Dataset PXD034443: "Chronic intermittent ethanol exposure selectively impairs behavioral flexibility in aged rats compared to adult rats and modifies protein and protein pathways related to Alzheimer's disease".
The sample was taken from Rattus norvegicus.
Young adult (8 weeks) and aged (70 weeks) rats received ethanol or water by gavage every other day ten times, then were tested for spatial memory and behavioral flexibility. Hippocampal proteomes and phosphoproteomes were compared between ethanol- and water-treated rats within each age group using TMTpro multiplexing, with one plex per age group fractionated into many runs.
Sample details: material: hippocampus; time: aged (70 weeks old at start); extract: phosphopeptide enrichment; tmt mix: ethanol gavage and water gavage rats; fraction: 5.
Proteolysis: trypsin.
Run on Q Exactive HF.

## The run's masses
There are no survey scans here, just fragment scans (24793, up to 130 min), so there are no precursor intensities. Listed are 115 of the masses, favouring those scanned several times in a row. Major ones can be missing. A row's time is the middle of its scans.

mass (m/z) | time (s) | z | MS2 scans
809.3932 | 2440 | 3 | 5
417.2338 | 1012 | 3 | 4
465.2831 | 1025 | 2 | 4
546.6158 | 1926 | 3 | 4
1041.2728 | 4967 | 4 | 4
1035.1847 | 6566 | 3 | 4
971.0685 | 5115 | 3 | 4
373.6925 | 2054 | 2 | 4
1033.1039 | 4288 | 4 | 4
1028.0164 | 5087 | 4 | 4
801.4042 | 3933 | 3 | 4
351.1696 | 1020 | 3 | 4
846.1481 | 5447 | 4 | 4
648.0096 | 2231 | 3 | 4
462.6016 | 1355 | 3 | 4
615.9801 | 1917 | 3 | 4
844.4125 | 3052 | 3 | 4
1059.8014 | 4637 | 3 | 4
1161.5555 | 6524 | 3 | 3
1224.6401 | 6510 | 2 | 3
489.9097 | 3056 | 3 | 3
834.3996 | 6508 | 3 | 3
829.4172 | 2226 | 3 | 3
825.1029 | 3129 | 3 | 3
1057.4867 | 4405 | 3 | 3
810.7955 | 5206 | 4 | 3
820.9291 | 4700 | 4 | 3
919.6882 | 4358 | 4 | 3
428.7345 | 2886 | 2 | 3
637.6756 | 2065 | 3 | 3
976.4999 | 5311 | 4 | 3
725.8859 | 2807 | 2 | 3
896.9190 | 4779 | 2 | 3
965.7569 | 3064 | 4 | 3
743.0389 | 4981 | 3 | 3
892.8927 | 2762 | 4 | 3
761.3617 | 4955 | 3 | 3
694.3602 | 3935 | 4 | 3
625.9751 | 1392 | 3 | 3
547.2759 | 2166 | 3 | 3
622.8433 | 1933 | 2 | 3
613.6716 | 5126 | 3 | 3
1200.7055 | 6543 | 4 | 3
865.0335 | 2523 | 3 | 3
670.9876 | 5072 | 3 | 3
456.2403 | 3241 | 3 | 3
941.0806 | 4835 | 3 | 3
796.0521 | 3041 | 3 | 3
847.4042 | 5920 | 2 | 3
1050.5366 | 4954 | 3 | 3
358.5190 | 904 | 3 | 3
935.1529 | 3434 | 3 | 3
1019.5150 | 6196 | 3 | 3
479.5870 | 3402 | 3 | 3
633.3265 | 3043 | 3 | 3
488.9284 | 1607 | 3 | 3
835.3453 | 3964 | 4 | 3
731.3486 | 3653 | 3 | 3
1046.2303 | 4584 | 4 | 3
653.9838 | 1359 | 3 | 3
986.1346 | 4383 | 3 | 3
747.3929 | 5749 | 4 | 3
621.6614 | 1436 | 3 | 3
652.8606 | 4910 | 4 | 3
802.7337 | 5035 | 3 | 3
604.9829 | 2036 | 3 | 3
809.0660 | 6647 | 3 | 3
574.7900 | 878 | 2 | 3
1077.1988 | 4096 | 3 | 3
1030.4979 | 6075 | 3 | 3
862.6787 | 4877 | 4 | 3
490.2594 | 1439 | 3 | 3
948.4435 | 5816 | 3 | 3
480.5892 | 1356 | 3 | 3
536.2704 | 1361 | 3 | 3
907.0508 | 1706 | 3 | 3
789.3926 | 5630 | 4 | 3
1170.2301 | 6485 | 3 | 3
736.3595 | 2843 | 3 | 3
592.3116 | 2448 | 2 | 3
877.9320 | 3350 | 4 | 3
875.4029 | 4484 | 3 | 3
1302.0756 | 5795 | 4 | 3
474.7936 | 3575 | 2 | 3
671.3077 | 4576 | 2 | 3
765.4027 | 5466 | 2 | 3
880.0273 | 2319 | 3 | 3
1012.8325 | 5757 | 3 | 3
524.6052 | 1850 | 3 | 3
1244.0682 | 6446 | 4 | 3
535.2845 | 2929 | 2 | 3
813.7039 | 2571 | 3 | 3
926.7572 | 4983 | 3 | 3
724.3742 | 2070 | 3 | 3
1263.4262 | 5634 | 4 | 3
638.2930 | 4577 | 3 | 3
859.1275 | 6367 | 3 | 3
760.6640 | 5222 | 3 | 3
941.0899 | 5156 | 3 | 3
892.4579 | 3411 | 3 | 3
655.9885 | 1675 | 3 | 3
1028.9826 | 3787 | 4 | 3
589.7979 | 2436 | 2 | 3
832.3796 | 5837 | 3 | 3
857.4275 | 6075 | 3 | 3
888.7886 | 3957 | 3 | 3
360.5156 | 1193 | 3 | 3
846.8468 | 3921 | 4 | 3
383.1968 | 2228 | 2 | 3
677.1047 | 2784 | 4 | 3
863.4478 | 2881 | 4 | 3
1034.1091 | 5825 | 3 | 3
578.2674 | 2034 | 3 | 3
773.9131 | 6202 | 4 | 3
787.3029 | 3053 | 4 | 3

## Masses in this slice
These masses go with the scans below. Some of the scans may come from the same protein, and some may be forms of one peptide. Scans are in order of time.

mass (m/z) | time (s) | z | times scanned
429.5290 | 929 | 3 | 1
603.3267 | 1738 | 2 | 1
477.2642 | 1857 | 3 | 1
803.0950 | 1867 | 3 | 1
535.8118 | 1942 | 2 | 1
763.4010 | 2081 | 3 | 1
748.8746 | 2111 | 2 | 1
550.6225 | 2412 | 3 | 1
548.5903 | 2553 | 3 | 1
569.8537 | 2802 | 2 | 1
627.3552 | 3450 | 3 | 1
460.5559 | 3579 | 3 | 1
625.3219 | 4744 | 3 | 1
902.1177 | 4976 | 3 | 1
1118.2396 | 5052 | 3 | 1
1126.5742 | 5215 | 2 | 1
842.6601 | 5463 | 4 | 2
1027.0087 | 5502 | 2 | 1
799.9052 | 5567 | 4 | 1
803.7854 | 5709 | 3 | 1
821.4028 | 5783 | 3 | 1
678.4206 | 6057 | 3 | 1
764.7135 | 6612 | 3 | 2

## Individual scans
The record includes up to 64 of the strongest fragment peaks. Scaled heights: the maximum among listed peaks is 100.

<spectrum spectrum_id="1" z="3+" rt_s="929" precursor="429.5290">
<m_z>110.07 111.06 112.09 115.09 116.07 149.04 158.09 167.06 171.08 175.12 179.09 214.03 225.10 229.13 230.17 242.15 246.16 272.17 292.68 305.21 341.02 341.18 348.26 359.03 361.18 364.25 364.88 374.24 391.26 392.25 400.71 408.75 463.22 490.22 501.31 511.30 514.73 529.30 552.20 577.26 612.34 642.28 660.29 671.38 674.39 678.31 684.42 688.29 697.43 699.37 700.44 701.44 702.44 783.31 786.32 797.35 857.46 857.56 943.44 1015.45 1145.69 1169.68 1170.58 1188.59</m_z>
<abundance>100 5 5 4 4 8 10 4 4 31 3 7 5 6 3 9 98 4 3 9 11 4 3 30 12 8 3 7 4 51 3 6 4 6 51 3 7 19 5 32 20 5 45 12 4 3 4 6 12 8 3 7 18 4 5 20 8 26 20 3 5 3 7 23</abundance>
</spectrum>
Candidate peptides:
1) (tmtpro)-SHT(ph)SEDAR | 0.98
Protein: Protein NDRG1 (Ndrg1, Q6JE36)
Marked peaks:
H immonium: 110.07
y2+: 246.16
b1+: 392.25
a2+: 501.31
y6-H3PO4+: 660.29
y5+: 577.26
y1+: 175.12
b3-H3PO4+: 612.34
b6-H3PO4+: 943.44
b4+: 797.35
b2+: 529.30
y3+: 361.18
y1-NH3+: 158.09
whole tag: 305.21
b4-H3PO4+: 699.37
a1+: 364.25
y2-NH3+: 229.13
y4+: 490.22
R-NH3 immonium: 112.09
b2-H2O+: 511.30

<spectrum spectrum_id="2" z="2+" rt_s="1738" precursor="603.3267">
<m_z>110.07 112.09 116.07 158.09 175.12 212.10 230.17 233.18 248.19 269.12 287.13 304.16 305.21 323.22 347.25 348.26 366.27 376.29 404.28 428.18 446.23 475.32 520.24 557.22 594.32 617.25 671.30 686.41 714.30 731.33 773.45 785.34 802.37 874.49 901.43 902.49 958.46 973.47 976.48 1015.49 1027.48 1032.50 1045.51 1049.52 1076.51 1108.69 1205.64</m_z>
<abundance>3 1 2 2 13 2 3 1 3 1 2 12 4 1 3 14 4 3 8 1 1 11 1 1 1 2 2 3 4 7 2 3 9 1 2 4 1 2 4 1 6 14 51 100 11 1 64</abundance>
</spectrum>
Candidate peptides:
1) (tmtpro)-VAPNSEER | 0.99
Protein: Acyl-CoA thioesterase 9 (Acot9, F7ETS0)
Marked peaks:
prec+: 1205.64
y1+: 175.12
y2+: 304.16
b2+: 475.32
y7+: 802.37
b1+: 404.28
y6+: 731.33
y6-NH3+: 714.30
b6+: 902.49
whole tag: 305.21
a1+: 376.29
y7-NH3+: 785.34
b4+: 686.41
y1-NH3+: 158.09
b5+: 773.45
y2-NH3+: 287.13
y5-NH3+: 617.25
R-NH3 immonium: 112.09
internal PNSEE: 557.22
y4+: 520.24
internal PNSE: 428.18
prec-H2O++: 594.32
a6+: 874.49

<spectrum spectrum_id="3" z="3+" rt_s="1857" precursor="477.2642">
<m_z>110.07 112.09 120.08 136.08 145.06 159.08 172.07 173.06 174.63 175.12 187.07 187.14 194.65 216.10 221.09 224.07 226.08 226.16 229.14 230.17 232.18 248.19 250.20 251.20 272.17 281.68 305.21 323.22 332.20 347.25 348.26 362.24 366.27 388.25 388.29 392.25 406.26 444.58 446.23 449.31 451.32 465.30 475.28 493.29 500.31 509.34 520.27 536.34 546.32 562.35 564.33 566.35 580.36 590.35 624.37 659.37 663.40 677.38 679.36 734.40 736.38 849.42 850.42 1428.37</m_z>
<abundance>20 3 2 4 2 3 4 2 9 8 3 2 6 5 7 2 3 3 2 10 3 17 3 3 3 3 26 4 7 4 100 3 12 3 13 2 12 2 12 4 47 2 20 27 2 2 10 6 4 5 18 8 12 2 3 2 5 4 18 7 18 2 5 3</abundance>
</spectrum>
Candidate peptides:
1) (tmtpro)-TSADGNEK(tmtpro) | 0.99
Protein: 14-3-3 protein gamma (Ywhag, P61983)
Marked peaks:
y1+: 451.32
b2+: 493.29
whole tag: 305.21
b2-H2O+: 475.28
b5+: 736.38
b3+: 564.33
b4+: 679.36
b1+: 406.26
y2+: 580.36
y4-NH3+: 734.40
a3+: 536.34
b6+: 850.42
y2-H2O+: 562.35
b3-H2O+: 546.32
y3-NH3+: 677.38
y2-H2O++: 281.68
y1++: 226.16
y5-NH3+: 849.42
a2+: 465.30

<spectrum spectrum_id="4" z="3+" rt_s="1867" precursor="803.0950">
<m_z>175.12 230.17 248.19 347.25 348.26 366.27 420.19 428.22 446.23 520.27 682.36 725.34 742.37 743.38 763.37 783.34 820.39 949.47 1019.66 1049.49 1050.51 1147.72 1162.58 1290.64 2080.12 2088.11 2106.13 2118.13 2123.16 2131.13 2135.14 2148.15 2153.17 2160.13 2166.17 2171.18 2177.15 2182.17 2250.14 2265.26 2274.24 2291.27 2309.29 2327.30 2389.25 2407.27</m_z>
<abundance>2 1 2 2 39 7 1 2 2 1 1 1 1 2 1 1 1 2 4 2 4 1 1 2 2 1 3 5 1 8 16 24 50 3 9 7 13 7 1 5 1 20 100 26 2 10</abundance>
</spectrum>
Candidate peptides:
1) (tmtpro)-RK(tmtpro)GS(ph)QITQQSTNQSR | 0.90
Protein: Cyclin-dependent kinase 9 (Cdk9, Q641Z4)
Marked peaks:
prec+: 2407.27
b4-H3PO4+: 1019.66
y1+: 175.12
y9+: 1049.49
y11+: 1290.64
b5-H3PO4+: 1147.72
y10+: 1162.58
y7+: 820.39

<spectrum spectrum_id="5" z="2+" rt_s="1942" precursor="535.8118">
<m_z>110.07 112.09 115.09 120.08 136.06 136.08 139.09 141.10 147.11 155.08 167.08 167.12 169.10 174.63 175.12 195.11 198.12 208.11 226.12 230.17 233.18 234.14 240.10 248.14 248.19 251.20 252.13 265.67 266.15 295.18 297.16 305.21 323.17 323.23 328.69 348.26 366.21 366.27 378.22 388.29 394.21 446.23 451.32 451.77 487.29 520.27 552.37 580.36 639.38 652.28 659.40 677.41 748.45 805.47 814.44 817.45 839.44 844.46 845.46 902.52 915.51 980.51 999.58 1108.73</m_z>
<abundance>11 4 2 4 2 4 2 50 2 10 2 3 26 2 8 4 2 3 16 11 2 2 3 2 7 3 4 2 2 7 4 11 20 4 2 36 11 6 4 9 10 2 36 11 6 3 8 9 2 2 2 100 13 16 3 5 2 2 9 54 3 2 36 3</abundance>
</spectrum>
Candidate peptides:
1) APPGAPEK(tmtpro) | 0.99
Protein: Synaptophysin (Syp, P07825)
Marked peaks:
y3+: 677.41
y6+: 902.52
a2+: 141.10
y1+: 451.32
y7+: 999.58
b2+: 169.10
b4+: 323.17
y5+: 805.47
internal PGA: 226.12
y4+: 748.45
whole tag: 305.21
y4-NH3++: 366.21
y6++: 451.77
b5+: 394.21
internal PG: 155.08
y2+: 580.36
a4+: 295.18
internal PPG: 252.13
internal PP: 195.11
internal PP-CO: 167.12
y3-H2O+: 659.40
b3+: 266.15
b3-H2O+: 248.14

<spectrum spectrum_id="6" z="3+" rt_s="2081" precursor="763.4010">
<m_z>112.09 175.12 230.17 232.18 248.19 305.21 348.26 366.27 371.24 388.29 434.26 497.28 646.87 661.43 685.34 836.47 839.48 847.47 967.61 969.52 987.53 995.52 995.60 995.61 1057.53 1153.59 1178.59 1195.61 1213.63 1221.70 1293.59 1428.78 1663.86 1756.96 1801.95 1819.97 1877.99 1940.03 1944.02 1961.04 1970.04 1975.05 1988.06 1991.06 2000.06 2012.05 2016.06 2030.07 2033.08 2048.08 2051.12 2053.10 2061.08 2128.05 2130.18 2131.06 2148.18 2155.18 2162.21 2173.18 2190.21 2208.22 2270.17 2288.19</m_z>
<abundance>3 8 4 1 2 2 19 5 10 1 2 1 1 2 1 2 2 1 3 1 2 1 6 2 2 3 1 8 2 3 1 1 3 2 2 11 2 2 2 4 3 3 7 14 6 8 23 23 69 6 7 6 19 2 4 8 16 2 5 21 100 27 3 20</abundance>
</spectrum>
Candidate peptides:
1) (tmtpro)-EK(tmtpro)EPEAASSRGS(ph)PVR | 0.98
Protein: Ubiquitin carboxyl-terminal hydrolase 39 (Usp39, A6IAA2)
Marked peaks:
prec+: 2288.19
b12-H3PO4+: 1819.97
y3+: 371.24
y1+: 175.12
y12-H3PO4+: 1195.61
b3+: 995.60
b5+: 1221.70
a3+: 967.61
R-NH3 immonium: 112.09
b1+: 434.26
y14-H3PO4+: 1756.96
whole tag: 305.21
y12+: 1293.59
b6++: 646.87
b10++: 847.47
y5-H3PO4+: 497.28
y10-H3PO4+: 969.52

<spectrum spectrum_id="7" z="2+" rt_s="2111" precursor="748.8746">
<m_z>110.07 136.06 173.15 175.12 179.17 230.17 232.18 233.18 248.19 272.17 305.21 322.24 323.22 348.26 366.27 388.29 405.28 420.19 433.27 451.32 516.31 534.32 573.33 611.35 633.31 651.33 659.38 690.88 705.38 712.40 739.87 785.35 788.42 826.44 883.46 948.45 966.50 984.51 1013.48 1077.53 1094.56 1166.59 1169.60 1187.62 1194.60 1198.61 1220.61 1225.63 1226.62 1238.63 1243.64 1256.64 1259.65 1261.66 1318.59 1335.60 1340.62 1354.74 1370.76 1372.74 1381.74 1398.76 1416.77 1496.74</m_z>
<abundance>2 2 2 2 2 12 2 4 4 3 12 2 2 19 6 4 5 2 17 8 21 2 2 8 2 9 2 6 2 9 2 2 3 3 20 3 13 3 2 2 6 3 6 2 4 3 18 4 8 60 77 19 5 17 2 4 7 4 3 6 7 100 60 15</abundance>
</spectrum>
Candidate peptides:
1) (tmtpro)-QT(ph)GNTC(cam)K(tmtpro) | 0.99
Protein: Synaptophysin (Syp, P07825)
Marked peaks:
b2-H3PO4+: 516.31
y5+: 883.46
b1+: 433.27
prec+: 1496.74
y6-H3PO4+: 966.50
whole tag: 305.21
y3+: 712.40
y1+: 451.32
y2+: 611.35
a1+: 405.28
b5-H3PO4+: 788.42
b6-H3PO4+: 948.45
y4+: 826.44
prec-H2O++: 739.87
b3-H3PO4+: 573.33
b4+: 785.35

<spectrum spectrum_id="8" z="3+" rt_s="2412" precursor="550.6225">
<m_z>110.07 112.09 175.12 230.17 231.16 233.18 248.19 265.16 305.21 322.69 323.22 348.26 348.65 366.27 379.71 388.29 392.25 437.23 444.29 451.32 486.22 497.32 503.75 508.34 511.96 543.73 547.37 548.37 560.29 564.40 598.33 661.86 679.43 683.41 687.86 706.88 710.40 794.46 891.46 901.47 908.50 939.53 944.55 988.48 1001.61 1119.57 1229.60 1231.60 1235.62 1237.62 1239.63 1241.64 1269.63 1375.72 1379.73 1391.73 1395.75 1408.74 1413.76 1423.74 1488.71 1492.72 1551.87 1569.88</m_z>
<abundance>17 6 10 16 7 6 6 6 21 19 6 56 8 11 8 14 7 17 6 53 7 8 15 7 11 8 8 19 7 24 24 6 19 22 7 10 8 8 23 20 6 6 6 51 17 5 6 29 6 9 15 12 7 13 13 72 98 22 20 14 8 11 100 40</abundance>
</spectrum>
Candidate peptides:
1) (tmtpro)-RNS(ph)NDDLK(tmtpro) | 0.99
Protein: Probable ATP-dependent RNA helicase DDX59 (Ddx59, Q66HG7)
Marked peaks:
y1+: 451.32
b6-H3PO4+: 988.48
y2+: 564.40
whole tag: 305.21
y3+: 679.43
b3-H3PO4++: 322.69
b5-H3PO4++: 437.23
b4-H3PO4++: 379.71
b6++: 543.73
a2+: 547.37
y4+: 794.46
b1++: 231.16
b5++: 486.22
y5+: 908.50
R-NH3 immonium: 112.09

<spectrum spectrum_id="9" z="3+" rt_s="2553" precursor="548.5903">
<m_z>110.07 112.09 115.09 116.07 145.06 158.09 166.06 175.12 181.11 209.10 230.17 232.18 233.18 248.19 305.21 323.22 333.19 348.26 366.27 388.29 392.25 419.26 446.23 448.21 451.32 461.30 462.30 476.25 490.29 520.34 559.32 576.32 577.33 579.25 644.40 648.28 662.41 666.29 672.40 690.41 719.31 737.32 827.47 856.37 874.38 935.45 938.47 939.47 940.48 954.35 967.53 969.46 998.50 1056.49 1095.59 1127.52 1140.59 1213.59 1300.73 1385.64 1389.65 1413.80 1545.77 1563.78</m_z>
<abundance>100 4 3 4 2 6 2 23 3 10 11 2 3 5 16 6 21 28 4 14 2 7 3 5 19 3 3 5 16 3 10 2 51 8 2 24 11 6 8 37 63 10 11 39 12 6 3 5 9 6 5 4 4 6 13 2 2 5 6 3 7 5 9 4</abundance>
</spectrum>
Candidate peptides:
1) (tmtpro)-NASIHAS(ph)MDSAR | 0.99
Protein: Phospholipid phosphatase-related protein type 4 (Plppr4, Q7TMB7)
Marked peaks:
H immonium: 110.07
y7-H3PO4+: 719.31
b3+: 577.33
y8-H3PO4+: 856.37
b4+: 690.41
y6-H3PO4+: 648.28
y1+: 175.12
y3+: 333.19
whole tag: 305.21
b2+: 490.29
a4+: 662.41
b5+: 827.47
internal HA: 209.10
b3-H2O+: 559.32
b4-H2O+: 672.40
y5+: 579.25
b1+: 419.26
y8+: 954.35
y1-NH3+: 158.09
y10-H3PO4+: 1056.49
y4+: 448.21
b9-H3PO4+: 1213.59
b7-H3PO4+: 967.53
R-NH3 immonium: 112.09
y9-H3PO4+: 969.46
internal HA-CO: 181.11
a2+: 462.30
y11-H3PO4+: 1127.52

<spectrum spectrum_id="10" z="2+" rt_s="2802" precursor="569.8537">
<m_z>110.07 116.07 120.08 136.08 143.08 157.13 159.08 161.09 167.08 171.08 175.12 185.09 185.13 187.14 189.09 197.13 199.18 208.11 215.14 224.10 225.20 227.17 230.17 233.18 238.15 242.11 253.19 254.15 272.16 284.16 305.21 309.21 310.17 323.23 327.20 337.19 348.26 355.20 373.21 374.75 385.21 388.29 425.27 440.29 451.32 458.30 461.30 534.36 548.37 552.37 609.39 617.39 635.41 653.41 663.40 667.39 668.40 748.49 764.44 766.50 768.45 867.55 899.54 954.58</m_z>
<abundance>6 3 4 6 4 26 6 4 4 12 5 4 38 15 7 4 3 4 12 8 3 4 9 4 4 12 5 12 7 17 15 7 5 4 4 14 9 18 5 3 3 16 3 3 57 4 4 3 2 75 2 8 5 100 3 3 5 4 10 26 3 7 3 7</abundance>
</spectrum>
Candidate peptides:
1) LASTLTTK(tmtpro) | 0.99
Protein: Cytochrome b-c1 complex subunit 2, mitochondrial (Uqcrc2, P32551)
Marked peaks:
y3+: 653.41
y2+: 552.37
y1+: 451.32
b2+: 185.13
a2+: 157.13
y4+: 766.50
b4-H2O+: 355.20
internal TL-CO: 187.14
whole tag: 305.21
internal ST-H2O: 171.08
internal TL: 215.14
b3-H2O+: 254.15
b3+: 272.16
y5+: 867.55
y6+: 954.58
internal ST: 189.09
internal AS: 159.08
b4+: 373.21
y3-H2O+: 635.41
internal TL-H2O: 197.13
internal ST-CO: 161.09
y4-H2O+: 748.49
y2-H2O+: 534.36
y5-H2O++: 425.27
y4-H2O++: 374.75

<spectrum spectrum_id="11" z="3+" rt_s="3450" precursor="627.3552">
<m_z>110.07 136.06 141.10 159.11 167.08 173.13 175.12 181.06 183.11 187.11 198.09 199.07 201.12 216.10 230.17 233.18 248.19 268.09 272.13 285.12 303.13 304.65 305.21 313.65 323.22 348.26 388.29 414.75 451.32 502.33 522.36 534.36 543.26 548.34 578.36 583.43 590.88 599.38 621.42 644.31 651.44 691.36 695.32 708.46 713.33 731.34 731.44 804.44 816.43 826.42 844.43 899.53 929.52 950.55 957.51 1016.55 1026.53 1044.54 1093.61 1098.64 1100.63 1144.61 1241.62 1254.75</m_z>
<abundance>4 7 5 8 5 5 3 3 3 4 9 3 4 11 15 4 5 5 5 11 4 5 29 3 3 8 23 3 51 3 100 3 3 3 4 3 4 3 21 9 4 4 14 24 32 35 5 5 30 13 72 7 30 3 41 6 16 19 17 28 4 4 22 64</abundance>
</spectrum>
Candidate peptides:
1) RGNNTTSLLSQSVAK(tmtpro) | 0.99
Protein: Cytochrome b-c1 complex subunit 2, mitochondrial (Uqcrc2, P32551)
Marked peaks:
y2+: 522.36
b8+: 844.43
y1+: 451.32
b9+: 957.51
b7+: 731.34
b7-H2O+: 713.33
a9+: 929.52
a8+: 816.43
whole tag: 305.21
y4+: 708.46
b12-H2O+: 1241.62
y3+: 621.42
b10+: 1044.54
b10-H2O+: 1026.53
b8-H2O+: 826.42
internal NT: 216.10
internal SQS-H2O: 285.12
b6+: 644.31
internal NT-H2O: 198.09
internal SV-CO: 159.11
a10+: 1016.55
internal SL-CO: 173.13
b5++: 272.13
internal SQS: 303.13
internal SL: 201.12
internal SV: 187.11
b5+: 543.26
internal SL-H2O: 183.11
b6-H2O++: 313.65

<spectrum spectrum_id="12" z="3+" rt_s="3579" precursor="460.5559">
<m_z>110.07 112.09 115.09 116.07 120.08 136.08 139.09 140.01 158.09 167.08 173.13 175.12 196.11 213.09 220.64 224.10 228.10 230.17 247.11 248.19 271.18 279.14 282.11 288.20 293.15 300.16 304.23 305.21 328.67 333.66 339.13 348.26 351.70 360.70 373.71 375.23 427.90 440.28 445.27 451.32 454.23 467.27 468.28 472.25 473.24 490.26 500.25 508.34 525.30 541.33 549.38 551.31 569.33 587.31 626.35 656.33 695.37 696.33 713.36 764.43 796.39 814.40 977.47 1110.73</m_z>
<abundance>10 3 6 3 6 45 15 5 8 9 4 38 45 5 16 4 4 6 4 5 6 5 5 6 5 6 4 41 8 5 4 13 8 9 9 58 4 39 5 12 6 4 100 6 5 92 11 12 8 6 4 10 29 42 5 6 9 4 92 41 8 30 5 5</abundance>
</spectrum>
Candidate peptides:
1) (tmtpro)-YTGS(ph)PDSLR | 0.99
Protein: Plexin-A4 (Plxna4, D3ZES7)
Marked peaks:
b1+: 468.28
y4+: 490.26
y7-H3PO4+: 713.36
y3+: 375.23
Y immonium: 136.08
y5+: 587.31
whole tag: 305.21
a1+: 440.28
y1+: 175.12
y8-H3PO4+: 814.40
b2+: 569.33
b2-H2O+: 551.31
b4-H3PO4+: 695.37
y6-H3PO4++: 328.67
y1-NH3+: 158.09
y4-H2O+: 472.25
a2+: 541.33
y2-NH3+: 271.18
y2+: 288.20
y6-H3PO4+: 656.33
y4-NH3+: 473.24
b3+: 626.35
internal PD: 213.09
prec-H3PO4+++: 427.90
R-NH3 immonium: 112.09

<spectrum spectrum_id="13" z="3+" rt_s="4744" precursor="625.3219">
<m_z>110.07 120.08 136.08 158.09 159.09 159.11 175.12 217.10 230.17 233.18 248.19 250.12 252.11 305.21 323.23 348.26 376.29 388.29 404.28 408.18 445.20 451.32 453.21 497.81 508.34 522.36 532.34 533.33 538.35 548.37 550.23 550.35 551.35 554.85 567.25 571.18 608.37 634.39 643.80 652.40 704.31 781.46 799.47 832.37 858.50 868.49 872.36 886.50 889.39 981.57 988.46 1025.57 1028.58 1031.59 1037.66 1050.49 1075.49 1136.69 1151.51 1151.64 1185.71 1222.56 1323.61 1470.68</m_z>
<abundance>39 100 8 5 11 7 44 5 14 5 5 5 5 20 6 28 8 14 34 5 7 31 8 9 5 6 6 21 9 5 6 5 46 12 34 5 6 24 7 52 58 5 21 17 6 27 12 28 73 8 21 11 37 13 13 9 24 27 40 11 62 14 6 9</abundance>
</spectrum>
Candidate peptides:
1) (tmtpro)-VFTFSVGQHNYDR | 0.99
Protein: Voltage-dependent calcium channel subunit alpha-2/delta-1 (Cacna2d1, P54290)
Marked peaks:
F immonium: 120.08
y7+: 889.39
y5+: 704.31
b3+: 652.40
b2+: 551.35
y1+: 175.12
H immonium: 110.07
b1+: 404.28
y4+: 567.25
b5+: 886.50
b5-H2O+: 868.49
y9+: 1075.49
b3-H2O+: 634.39
y8+: 988.46
b4+: 799.47
whole tag: 305.21
y6+: 832.37
y10+: 1222.56
y7-NH3+: 872.36
y12+: 1470.68
a1+: 376.29
Y immonium: 136.08
y3+: 453.21
y7++: 445.20
y4-NH3+: 550.23
y11+: 1323.61
a5+: 858.50
internal HN: 252.11
b4-H2O+: 781.46
y1-NH3+: 158.09
y6-NH3++: 408.18

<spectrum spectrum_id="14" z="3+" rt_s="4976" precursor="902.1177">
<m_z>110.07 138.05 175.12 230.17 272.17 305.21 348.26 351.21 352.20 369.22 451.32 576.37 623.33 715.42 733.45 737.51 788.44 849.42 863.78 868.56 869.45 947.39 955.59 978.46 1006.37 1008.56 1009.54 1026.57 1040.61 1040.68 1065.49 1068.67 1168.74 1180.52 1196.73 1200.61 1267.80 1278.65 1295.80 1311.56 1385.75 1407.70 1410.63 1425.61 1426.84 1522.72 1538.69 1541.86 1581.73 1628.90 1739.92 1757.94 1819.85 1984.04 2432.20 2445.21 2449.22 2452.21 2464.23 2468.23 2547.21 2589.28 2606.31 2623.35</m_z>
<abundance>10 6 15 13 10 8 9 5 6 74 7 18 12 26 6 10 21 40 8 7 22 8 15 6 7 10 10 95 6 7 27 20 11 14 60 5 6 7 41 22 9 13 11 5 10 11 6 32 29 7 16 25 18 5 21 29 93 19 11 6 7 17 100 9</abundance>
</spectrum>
Candidate peptides:
1) (tmtpro)-K(tmtpro)MSLQVMDSEPEGQS(ph)PPR | 0.99
Protein: Phospholipid phosphatase-related protein type 4 (Plppr4, Q7TMB7)
Marked peaks:
y3+: 369.22
b5+: 1196.73
b6+: 1295.80
y8-H3PO4+: 849.42
b8+: 1541.86
y10-H3PO4+: 1065.49
b10+: 1757.94
prec-H3PO4+++: 869.45
y12-H3PO4+: 1311.56
b4+: 1068.67
b10-H2O+: 1739.92
y1+: 175.12
b3+: 955.59
y11-H3PO4+: 1180.52
y6-H3PO4+: 623.33
y13-H3PO4+: 1410.63
a5+: 1168.74
b7+: 1426.84
b1+: 737.51
y2+: 272.17
whole tag: 305.21
y8+: 947.39
b9+: 1628.90
b2+: 868.56
a4+: 1040.68
y3-NH3+: 352.20
a6+: 1267.80
y14-H3PO4+: 1538.69
y9-H3PO4+: 978.46
b12+: 1984.04
y3-H2O+: 351.21

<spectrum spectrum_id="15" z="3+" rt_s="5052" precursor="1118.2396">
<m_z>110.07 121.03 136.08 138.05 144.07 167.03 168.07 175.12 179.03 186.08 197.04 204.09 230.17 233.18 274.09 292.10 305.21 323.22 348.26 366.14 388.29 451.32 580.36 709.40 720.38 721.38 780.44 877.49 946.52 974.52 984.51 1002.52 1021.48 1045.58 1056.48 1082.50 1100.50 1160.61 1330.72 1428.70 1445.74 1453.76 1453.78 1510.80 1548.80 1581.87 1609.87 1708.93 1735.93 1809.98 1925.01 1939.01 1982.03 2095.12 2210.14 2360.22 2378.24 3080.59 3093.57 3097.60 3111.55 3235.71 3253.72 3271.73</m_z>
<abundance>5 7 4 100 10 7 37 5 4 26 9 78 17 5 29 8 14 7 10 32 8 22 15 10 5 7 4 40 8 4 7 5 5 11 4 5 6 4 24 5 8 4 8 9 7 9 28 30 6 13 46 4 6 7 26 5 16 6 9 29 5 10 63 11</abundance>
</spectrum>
Candidate peptides: no peptide assigned

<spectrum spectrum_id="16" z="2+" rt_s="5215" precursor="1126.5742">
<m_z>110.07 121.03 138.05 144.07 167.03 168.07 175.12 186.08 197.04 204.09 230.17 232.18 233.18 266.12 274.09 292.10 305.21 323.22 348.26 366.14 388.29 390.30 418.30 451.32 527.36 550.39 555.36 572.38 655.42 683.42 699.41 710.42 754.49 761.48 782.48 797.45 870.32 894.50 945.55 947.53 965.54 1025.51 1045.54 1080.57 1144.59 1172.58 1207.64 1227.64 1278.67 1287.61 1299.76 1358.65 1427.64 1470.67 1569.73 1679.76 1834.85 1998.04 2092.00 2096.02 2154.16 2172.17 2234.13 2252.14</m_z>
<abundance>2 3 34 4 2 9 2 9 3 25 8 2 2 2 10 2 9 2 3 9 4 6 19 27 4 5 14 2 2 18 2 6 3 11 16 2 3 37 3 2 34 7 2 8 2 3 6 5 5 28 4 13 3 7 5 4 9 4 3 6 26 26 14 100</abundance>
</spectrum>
Candidate peptides:
1) (tmtpro)-LHQVY(ph)FDAPSC(cam)VK(tmtpro) | 0.99
Protein: Synaptophysin (Syp, P07825)
Marked peaks:
prec+: 2252.14
y5+: 894.50
y6+: 965.54
b7+: 1287.61
y1+: 451.32
b1+: 418.30
b3+: 683.42
b4+: 782.48
b2+: 555.36
b8+: 1358.65
y12+: 1834.85
whole tag: 305.21
y7+: 1080.57
b5+: 1025.51
y9+: 1470.67
y3+: 710.42
a1+: 390.30
y8+: 1227.64
y10+: 1569.73
y2+: 550.39
a2+: 527.36
a4+: 754.49
b6+: 1172.58
y4+: 797.45
a3+: 655.42
H immonium: 110.07
y6-H2O+: 947.53
internal HQ: 266.12
a6+: 1144.59

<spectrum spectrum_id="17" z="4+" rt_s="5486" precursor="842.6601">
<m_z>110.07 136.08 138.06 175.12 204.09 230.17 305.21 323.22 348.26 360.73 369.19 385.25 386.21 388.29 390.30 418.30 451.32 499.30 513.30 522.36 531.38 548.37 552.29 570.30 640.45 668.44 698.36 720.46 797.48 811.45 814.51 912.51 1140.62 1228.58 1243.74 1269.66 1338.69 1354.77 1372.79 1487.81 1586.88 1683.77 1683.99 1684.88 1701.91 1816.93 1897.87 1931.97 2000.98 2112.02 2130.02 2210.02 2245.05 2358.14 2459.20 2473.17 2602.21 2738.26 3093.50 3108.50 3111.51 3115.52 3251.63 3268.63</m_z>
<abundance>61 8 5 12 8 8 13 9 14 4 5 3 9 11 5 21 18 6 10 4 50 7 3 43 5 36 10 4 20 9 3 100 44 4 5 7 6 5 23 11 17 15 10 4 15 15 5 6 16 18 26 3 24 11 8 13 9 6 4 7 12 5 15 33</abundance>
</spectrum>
Candidate peptides:
1) (tmtpro)-LLHEDLDES(ph)DDDVDEK(tmtpro)LQPSPNR | 0.99
Protein: ArfGAP with SH3 domain, ankyrin repeat and PH domain 2 (Asap2, A0A8I6GLF1)
Marked peaks:
b5+: 912.51
H immonium: 110.07
b2+: 531.38
b7+: 1140.62
y5+: 570.30
b3+: 668.44
y16-H3PO4+: 2130.02
y17-H3PO4+: 2245.05
y9+: 1372.79
b1+: 418.30
b4+: 797.48
y11+: 1586.88
y15-H3PO4+: 2000.98
b12-H3PO4+: 1683.77
y12+: 1701.91
y13+: 1816.93
whole tag: 305.21
y19-H3PO4+: 2473.17
y1+: 175.12
y10+: 1487.81
y18-H3PO4+: 2358.14
y6+: 698.36
b6++: 513.30
y3+: 386.21
y7+: 811.45
y20-H3PO4+: 2602.21
b16-H3PO4+: 2459.20
b8+: 1269.66
y14+: 1931.97
b9-H3PO4+: 1338.69
y8+: 1243.74
b14-H3PO4+: 1897.87
y3-NH3+: 369.19
a1+: 390.30
y9-H2O+: 1354.77
a3+: 640.45
y12-NH3+: 1684.88
y5-H2O+: 552.29

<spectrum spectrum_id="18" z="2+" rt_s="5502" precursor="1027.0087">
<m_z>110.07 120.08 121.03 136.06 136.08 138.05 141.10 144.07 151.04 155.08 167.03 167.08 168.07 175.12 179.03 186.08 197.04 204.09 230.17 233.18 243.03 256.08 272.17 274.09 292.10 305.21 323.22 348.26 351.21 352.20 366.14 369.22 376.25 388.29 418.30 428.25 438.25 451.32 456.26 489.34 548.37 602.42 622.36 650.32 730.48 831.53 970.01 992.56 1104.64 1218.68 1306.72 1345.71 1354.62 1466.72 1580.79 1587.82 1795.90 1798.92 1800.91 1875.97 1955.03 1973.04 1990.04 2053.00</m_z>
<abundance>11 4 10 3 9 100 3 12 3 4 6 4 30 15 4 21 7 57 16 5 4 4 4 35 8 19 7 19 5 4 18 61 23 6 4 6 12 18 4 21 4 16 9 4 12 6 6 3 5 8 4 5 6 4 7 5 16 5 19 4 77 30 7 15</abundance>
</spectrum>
Candidate peptides:
1) (tmtpro)-ALIQTC(cam)LNSPDS(ph)PPR | 0.95
Protein: Serum response factor (Srf, A6JIQ4)
Marked peaks:
y3+: 369.22
b1+: 376.25
b2+: 489.34
a1+: 348.26
whole tag: 305.21
b3+: 602.42
prec+: 2053.00
y1+: 175.12
y4-H3PO4+: 438.25
b4+: 730.48
b8+: 1218.68
b5+: 831.53
y3-H2O+: 351.21
b7+: 1104.64
y6-H3PO4+: 650.32
y3-NH3+: 352.20
y2+: 272.17
y13-H3PO4+: 1466.72

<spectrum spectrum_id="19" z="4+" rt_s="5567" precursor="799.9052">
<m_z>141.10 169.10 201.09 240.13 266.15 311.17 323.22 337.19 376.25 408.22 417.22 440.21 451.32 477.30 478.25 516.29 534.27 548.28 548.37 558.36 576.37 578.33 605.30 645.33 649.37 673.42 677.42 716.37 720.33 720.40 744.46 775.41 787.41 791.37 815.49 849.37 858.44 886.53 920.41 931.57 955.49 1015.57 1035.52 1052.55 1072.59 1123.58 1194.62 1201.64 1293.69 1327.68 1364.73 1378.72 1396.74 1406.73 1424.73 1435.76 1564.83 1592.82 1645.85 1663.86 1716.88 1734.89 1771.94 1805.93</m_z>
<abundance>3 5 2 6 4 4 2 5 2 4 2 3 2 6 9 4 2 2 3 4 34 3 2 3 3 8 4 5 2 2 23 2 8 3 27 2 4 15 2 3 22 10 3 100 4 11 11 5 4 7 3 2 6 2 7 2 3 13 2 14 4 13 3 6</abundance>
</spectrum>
Candidate peptides:
1) (tmtpro)-ATVPAAAEGEGS(ph)PPAAAAVAAPPAAAEVGGGAR | 0.99
Protein: Ankyrin repeat domain-containing protein 17 (Ankrd17, A0A8I6AAR9)
Marked peaks:
y12+: 1052.55
b3+: 576.37
b6+: 815.49
b5+: 744.46
y11+: 955.49
b7+: 886.53
b16-H3PO4+: 1663.86
b17-H3PO4+: 1734.89
b15-H3PO4+: 1592.82
y13+: 1123.58
y14+: 1194.62
b8+: 1015.57
y11++: 478.25
y9+: 787.41
b4+: 673.42
b12-H3PO4+: 1327.68
b13-H3PO4+: 1424.73
b18-H3PO4+: 1805.93
internal PAA: 240.13
b2+: 477.30
b10+: 1201.64
internal PA: 169.10
internal PPAA: 337.19
y8+: 716.37
b9+: 1072.59
y10+: 858.44
y6+: 516.29
internal PAAA: 311.17
internal PPAAA: 408.22
internal PPA: 266.15
b3-H2O+: 558.36
y15+: 1293.69
internal PA-CO: 141.10
y12-NH3+: 1035.52
a3+: 548.37
y16+: 1364.73
y7+: 645.33
y21+: 1771.94
internal PAAAE: 440.21
y17+: 1435.76
y5+: 417.22
internal AE: 201.09
prec-H3PO4++++: 775.41
b1+: 376.25

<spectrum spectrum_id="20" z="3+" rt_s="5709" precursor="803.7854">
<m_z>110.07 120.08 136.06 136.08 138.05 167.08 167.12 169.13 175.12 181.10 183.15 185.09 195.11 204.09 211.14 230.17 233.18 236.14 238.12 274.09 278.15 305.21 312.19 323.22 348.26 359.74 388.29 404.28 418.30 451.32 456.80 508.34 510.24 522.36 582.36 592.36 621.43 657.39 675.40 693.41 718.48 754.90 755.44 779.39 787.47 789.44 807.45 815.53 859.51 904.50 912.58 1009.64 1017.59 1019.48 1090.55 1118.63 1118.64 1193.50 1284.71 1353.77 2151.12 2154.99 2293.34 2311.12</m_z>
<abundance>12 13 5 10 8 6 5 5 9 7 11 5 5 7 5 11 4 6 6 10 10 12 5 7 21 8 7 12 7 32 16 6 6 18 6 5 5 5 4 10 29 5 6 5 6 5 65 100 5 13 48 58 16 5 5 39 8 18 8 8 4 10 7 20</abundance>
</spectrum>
Candidate peptides:
1) (tmtpro)-VTSTNPLTTT(ph)PPPPVAK(tmtpro) | 0.65
2) (tmtpro)-VTSTNPLTT(ph)TPPPPVAK(tmtpro) | 0.20
Protein: ArfGAP with SH3 domain, ankyrin repeat and PH domain 2 (Asap2, A0A8I6GLF1)
Marked peaks under the best match:
y5+: 815.53
b5+: 807.45
y7+: 1009.64
y6+: 912.58
y1+: 451.32
y4+: 718.48
y2+: 522.36
b7+: 1017.59
y6++: 456.80
b6+: 904.50
b1+: 404.28
whole tag: 305.21
internal PL-CO: 183.15
b4+: 693.41
y4++: 359.74
b8+: 1118.64
internal PP: 195.11
internal PLT: 312.19
internal PP-CO: 167.12
internal PL: 211.14
b5-H2O+: 789.44
b3+: 592.36
y3+: 621.43
b4-H2O+: 675.40

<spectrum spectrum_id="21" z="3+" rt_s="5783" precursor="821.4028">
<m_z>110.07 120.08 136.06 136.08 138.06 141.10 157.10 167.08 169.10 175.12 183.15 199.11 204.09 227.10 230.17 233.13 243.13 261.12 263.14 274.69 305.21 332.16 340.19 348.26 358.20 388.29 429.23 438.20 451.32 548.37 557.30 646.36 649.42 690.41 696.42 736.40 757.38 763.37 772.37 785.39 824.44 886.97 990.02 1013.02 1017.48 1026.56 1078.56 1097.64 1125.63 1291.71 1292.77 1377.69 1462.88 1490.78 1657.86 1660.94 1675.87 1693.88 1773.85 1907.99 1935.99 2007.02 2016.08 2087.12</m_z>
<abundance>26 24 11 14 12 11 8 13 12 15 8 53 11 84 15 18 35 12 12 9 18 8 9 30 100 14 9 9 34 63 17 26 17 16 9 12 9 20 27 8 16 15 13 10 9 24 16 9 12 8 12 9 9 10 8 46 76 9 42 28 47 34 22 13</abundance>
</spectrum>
Candidate peptides:
1) (tmtpro)-HDAELRVPS(ph)PTGEPYAPEL | 0.98
Protein: Molybdate-anion transporter (Mfsd5, B1WC12)
Marked peaks:
y3+: 358.20
b13-H3PO4+: 1675.87
b15-H3PO4+: 1935.99
b13+: 1773.85
y2-H2O+: 243.13
b16-H3PO4+: 2007.02
b9-H3PO4++: 646.36
H immonium: 110.07
b6+: 1026.56
whole tag: 305.21
b2+: 557.30
b14-H3PO4++: 886.97
Y immonium: 136.08
b7+: 1125.63
a7+: 1097.64
b4+: 757.38
y4+: 429.23
y3-H2O+: 340.19
b15++: 1017.48
b9-H3PO4+: 1291.71
internal PYA: 332.16
b11-H2O++: 785.39

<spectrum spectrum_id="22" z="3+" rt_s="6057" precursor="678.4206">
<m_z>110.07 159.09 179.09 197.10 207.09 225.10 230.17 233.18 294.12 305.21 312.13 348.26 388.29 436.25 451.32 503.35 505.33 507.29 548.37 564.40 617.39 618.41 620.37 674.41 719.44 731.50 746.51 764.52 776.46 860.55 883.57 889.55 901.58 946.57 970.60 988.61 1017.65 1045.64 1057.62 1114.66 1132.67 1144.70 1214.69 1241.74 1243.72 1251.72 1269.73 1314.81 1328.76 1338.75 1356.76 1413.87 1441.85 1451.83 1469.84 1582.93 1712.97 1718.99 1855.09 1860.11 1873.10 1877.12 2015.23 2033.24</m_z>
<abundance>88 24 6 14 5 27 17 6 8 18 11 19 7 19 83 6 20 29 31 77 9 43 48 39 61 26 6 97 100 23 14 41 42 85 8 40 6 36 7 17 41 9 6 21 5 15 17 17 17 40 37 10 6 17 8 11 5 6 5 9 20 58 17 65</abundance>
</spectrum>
Candidate peptides:
1) (tmtpro)-MALVGLGVSHSILK(tmtpro) | 0.99
Protein: Cytochrome b-c1 complex subunit 2, mitochondrial (Uqcrc2, P32551)
Marked peaks:
b5+: 776.46
y4+: 764.52
H immonium: 110.07
b7+: 946.57
y1+: 451.32
y2+: 564.40
prec+: 2033.24
b4+: 719.44
b3+: 620.37
y5+: 901.58
b6+: 889.55
b9+: 1132.67
b11-H2O+: 1338.75
y6+: 988.61
b11+: 1356.76
b8+: 1045.64
b2+: 507.29
internal SH: 225.10
a10+: 1241.74
b1+: 436.25
whole tag: 305.21
b12-H2O+: 1451.83
b10+: 1269.73
b9-H2O+: 1114.66
y10+: 1314.81
a11+: 1328.76
b10-H2O+: 1251.72
y5-H2O+: 883.57
internal SH-CO: 197.10
b13+: 1582.93
internal SHS: 312.13
y11+: 1413.87
y8+: 1144.70
internal SHS-H2O: 294.12
y6-H2O+: 970.60
b12+: 1469.84
y4-H2O+: 746.51
a8+: 1017.65
a12+: 1441.85
internal SH-H2O: 207.09

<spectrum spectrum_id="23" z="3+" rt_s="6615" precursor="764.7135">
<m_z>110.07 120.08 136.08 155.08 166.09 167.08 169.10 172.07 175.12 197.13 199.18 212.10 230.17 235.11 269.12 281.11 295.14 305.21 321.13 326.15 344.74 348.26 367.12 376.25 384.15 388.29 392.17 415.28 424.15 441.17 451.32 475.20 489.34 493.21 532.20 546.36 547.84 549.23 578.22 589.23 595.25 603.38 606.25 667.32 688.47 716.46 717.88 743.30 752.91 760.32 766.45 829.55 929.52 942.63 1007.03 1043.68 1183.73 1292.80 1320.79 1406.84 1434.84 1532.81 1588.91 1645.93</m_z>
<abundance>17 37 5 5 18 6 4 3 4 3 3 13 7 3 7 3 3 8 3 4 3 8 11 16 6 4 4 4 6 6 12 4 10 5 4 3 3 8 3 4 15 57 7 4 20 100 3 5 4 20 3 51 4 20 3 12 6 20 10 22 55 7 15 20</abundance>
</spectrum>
Candidate peptides:
1) (tmtpro)-ALNILQS(ph)T(ph)NM(ox)AFGK(tmtpro) | 0.90
Protein: Replication factor C subunit 5 (Rfc5, B5DF29)
Marked peaks:
b4+: 716.46
b3+: 603.38
b5+: 829.55
F immonium: 120.08
a4+: 688.47
b1+: 376.25
y1+: 451.32
b2+: 489.34
a1+: 348.26
whole tag: 305.21

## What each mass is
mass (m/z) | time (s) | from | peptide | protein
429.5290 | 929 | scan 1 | (tmtpro)-SHT(ph)SEDAR | Ndrg1
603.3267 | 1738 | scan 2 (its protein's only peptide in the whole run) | (tmtpro)-VAPNSEER | Acot9 (rests on one peptide)
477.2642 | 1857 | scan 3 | (tmtpro)-TSADGNEK(tmtpro) | Ywhag
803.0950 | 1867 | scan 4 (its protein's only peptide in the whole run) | (tmtpro)-RK(tmtpro)GS(ph)QITQQSTNQSR | Cdk9 (rests on one peptide)
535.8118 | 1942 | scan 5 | APPGAPEK(tmtpro) | Syp
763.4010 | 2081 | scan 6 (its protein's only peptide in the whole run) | (tmtpro)-EK(tmtpro)EPEAASSRGS(ph)PVR | Usp39 (rests on one peptide)
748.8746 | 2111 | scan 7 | (tmtpro)-QT(ph)GNTC(cam)K(tmtpro) | Syp
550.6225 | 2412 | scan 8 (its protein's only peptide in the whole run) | (tmtpro)-RNS(ph)NDDLK(tmtpro) | Ddx59 (rests on one peptide)
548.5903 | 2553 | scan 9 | (tmtpro)-NASIHAS(ph)MDSAR | Plppr4
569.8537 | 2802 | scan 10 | LASTLTTK(tmtpro) | Uqcrc2
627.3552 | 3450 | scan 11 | RGNNTTSLLSQSVAK(tmtpro) | Uqcrc2
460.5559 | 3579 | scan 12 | (tmtpro)-YTGS(ph)PDSLR | Plxna4
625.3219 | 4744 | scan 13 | (tmtpro)-VFTFSVGQHNYDR | Cacna2d1
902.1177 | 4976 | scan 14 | (tmtpro)-K(tmtpro)MSLQVMDSEPEGQS(ph)PPR | Plppr4
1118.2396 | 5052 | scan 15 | unknown | -
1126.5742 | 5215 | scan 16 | (tmtpro)-LHQVY(ph)FDAPSC(cam)VK(tmtpro) | Syp
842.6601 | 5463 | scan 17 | (tmtpro)-LLHEDLDES(ph)DDDVDEK(tmtpro)LQPSPNR | Asap2
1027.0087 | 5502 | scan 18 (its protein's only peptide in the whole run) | (tmtpro)-ALIQTC(cam)LNSPDS(ph)PPR | Srf (rests on one peptide)
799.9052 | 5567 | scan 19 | (tmtpro)-ATVPAAAEGEGS(ph)PPAAAAVAAPPAAAEVGGGAR | Ankrd17
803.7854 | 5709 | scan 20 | (tmtpro)-VTSTNPLTTT(ph)PPPPVAK(tmtpro) (site uncertain) | Asap2
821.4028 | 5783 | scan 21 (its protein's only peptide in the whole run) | (tmtpro)-HDAELRVPS(ph)PTGEPYAPEL | Mfsd5 (rests on one peptide)
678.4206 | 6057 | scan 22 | (tmtpro)-MALVGLGVSHSILK(tmtpro) | Uqcrc2
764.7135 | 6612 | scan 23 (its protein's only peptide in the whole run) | (tmtpro)-ALNILQS(ph)T(ph)NM(ox)AFGK(tmtpro) | Rfc5 (rests on one peptide)

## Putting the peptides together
- Scans 5, 7 and 16: 3 peptides of Synaptophysin (Syp, P07825). These scans cover residues 71-83, 180-186 and 230-237 of its 307 residues.
- Scans 9 and 14: 2 peptides of Phospholipid phosphatase-related protein type 4 (Plppr4, Q7TMB7). These scans cover residues 433-444 and 460-477 of its 766 residues.
- Scans 10, 11 and 22: 3 peptides of Cytochrome b-c1 complex subunit 2, mitochondrial (Uqcrc2, P32551). These scans cover residues 84-91, 217-230 and 300-314 of its 452 residues.
- Scans 17 and 20: 2 peptides of ArfGAP with SH3 domain, ankyrin repeat and PH domain 2 (Asap2, A0A8I6GLF1). These scans cover residues 696-718 and 839-855 of its 1003 residues.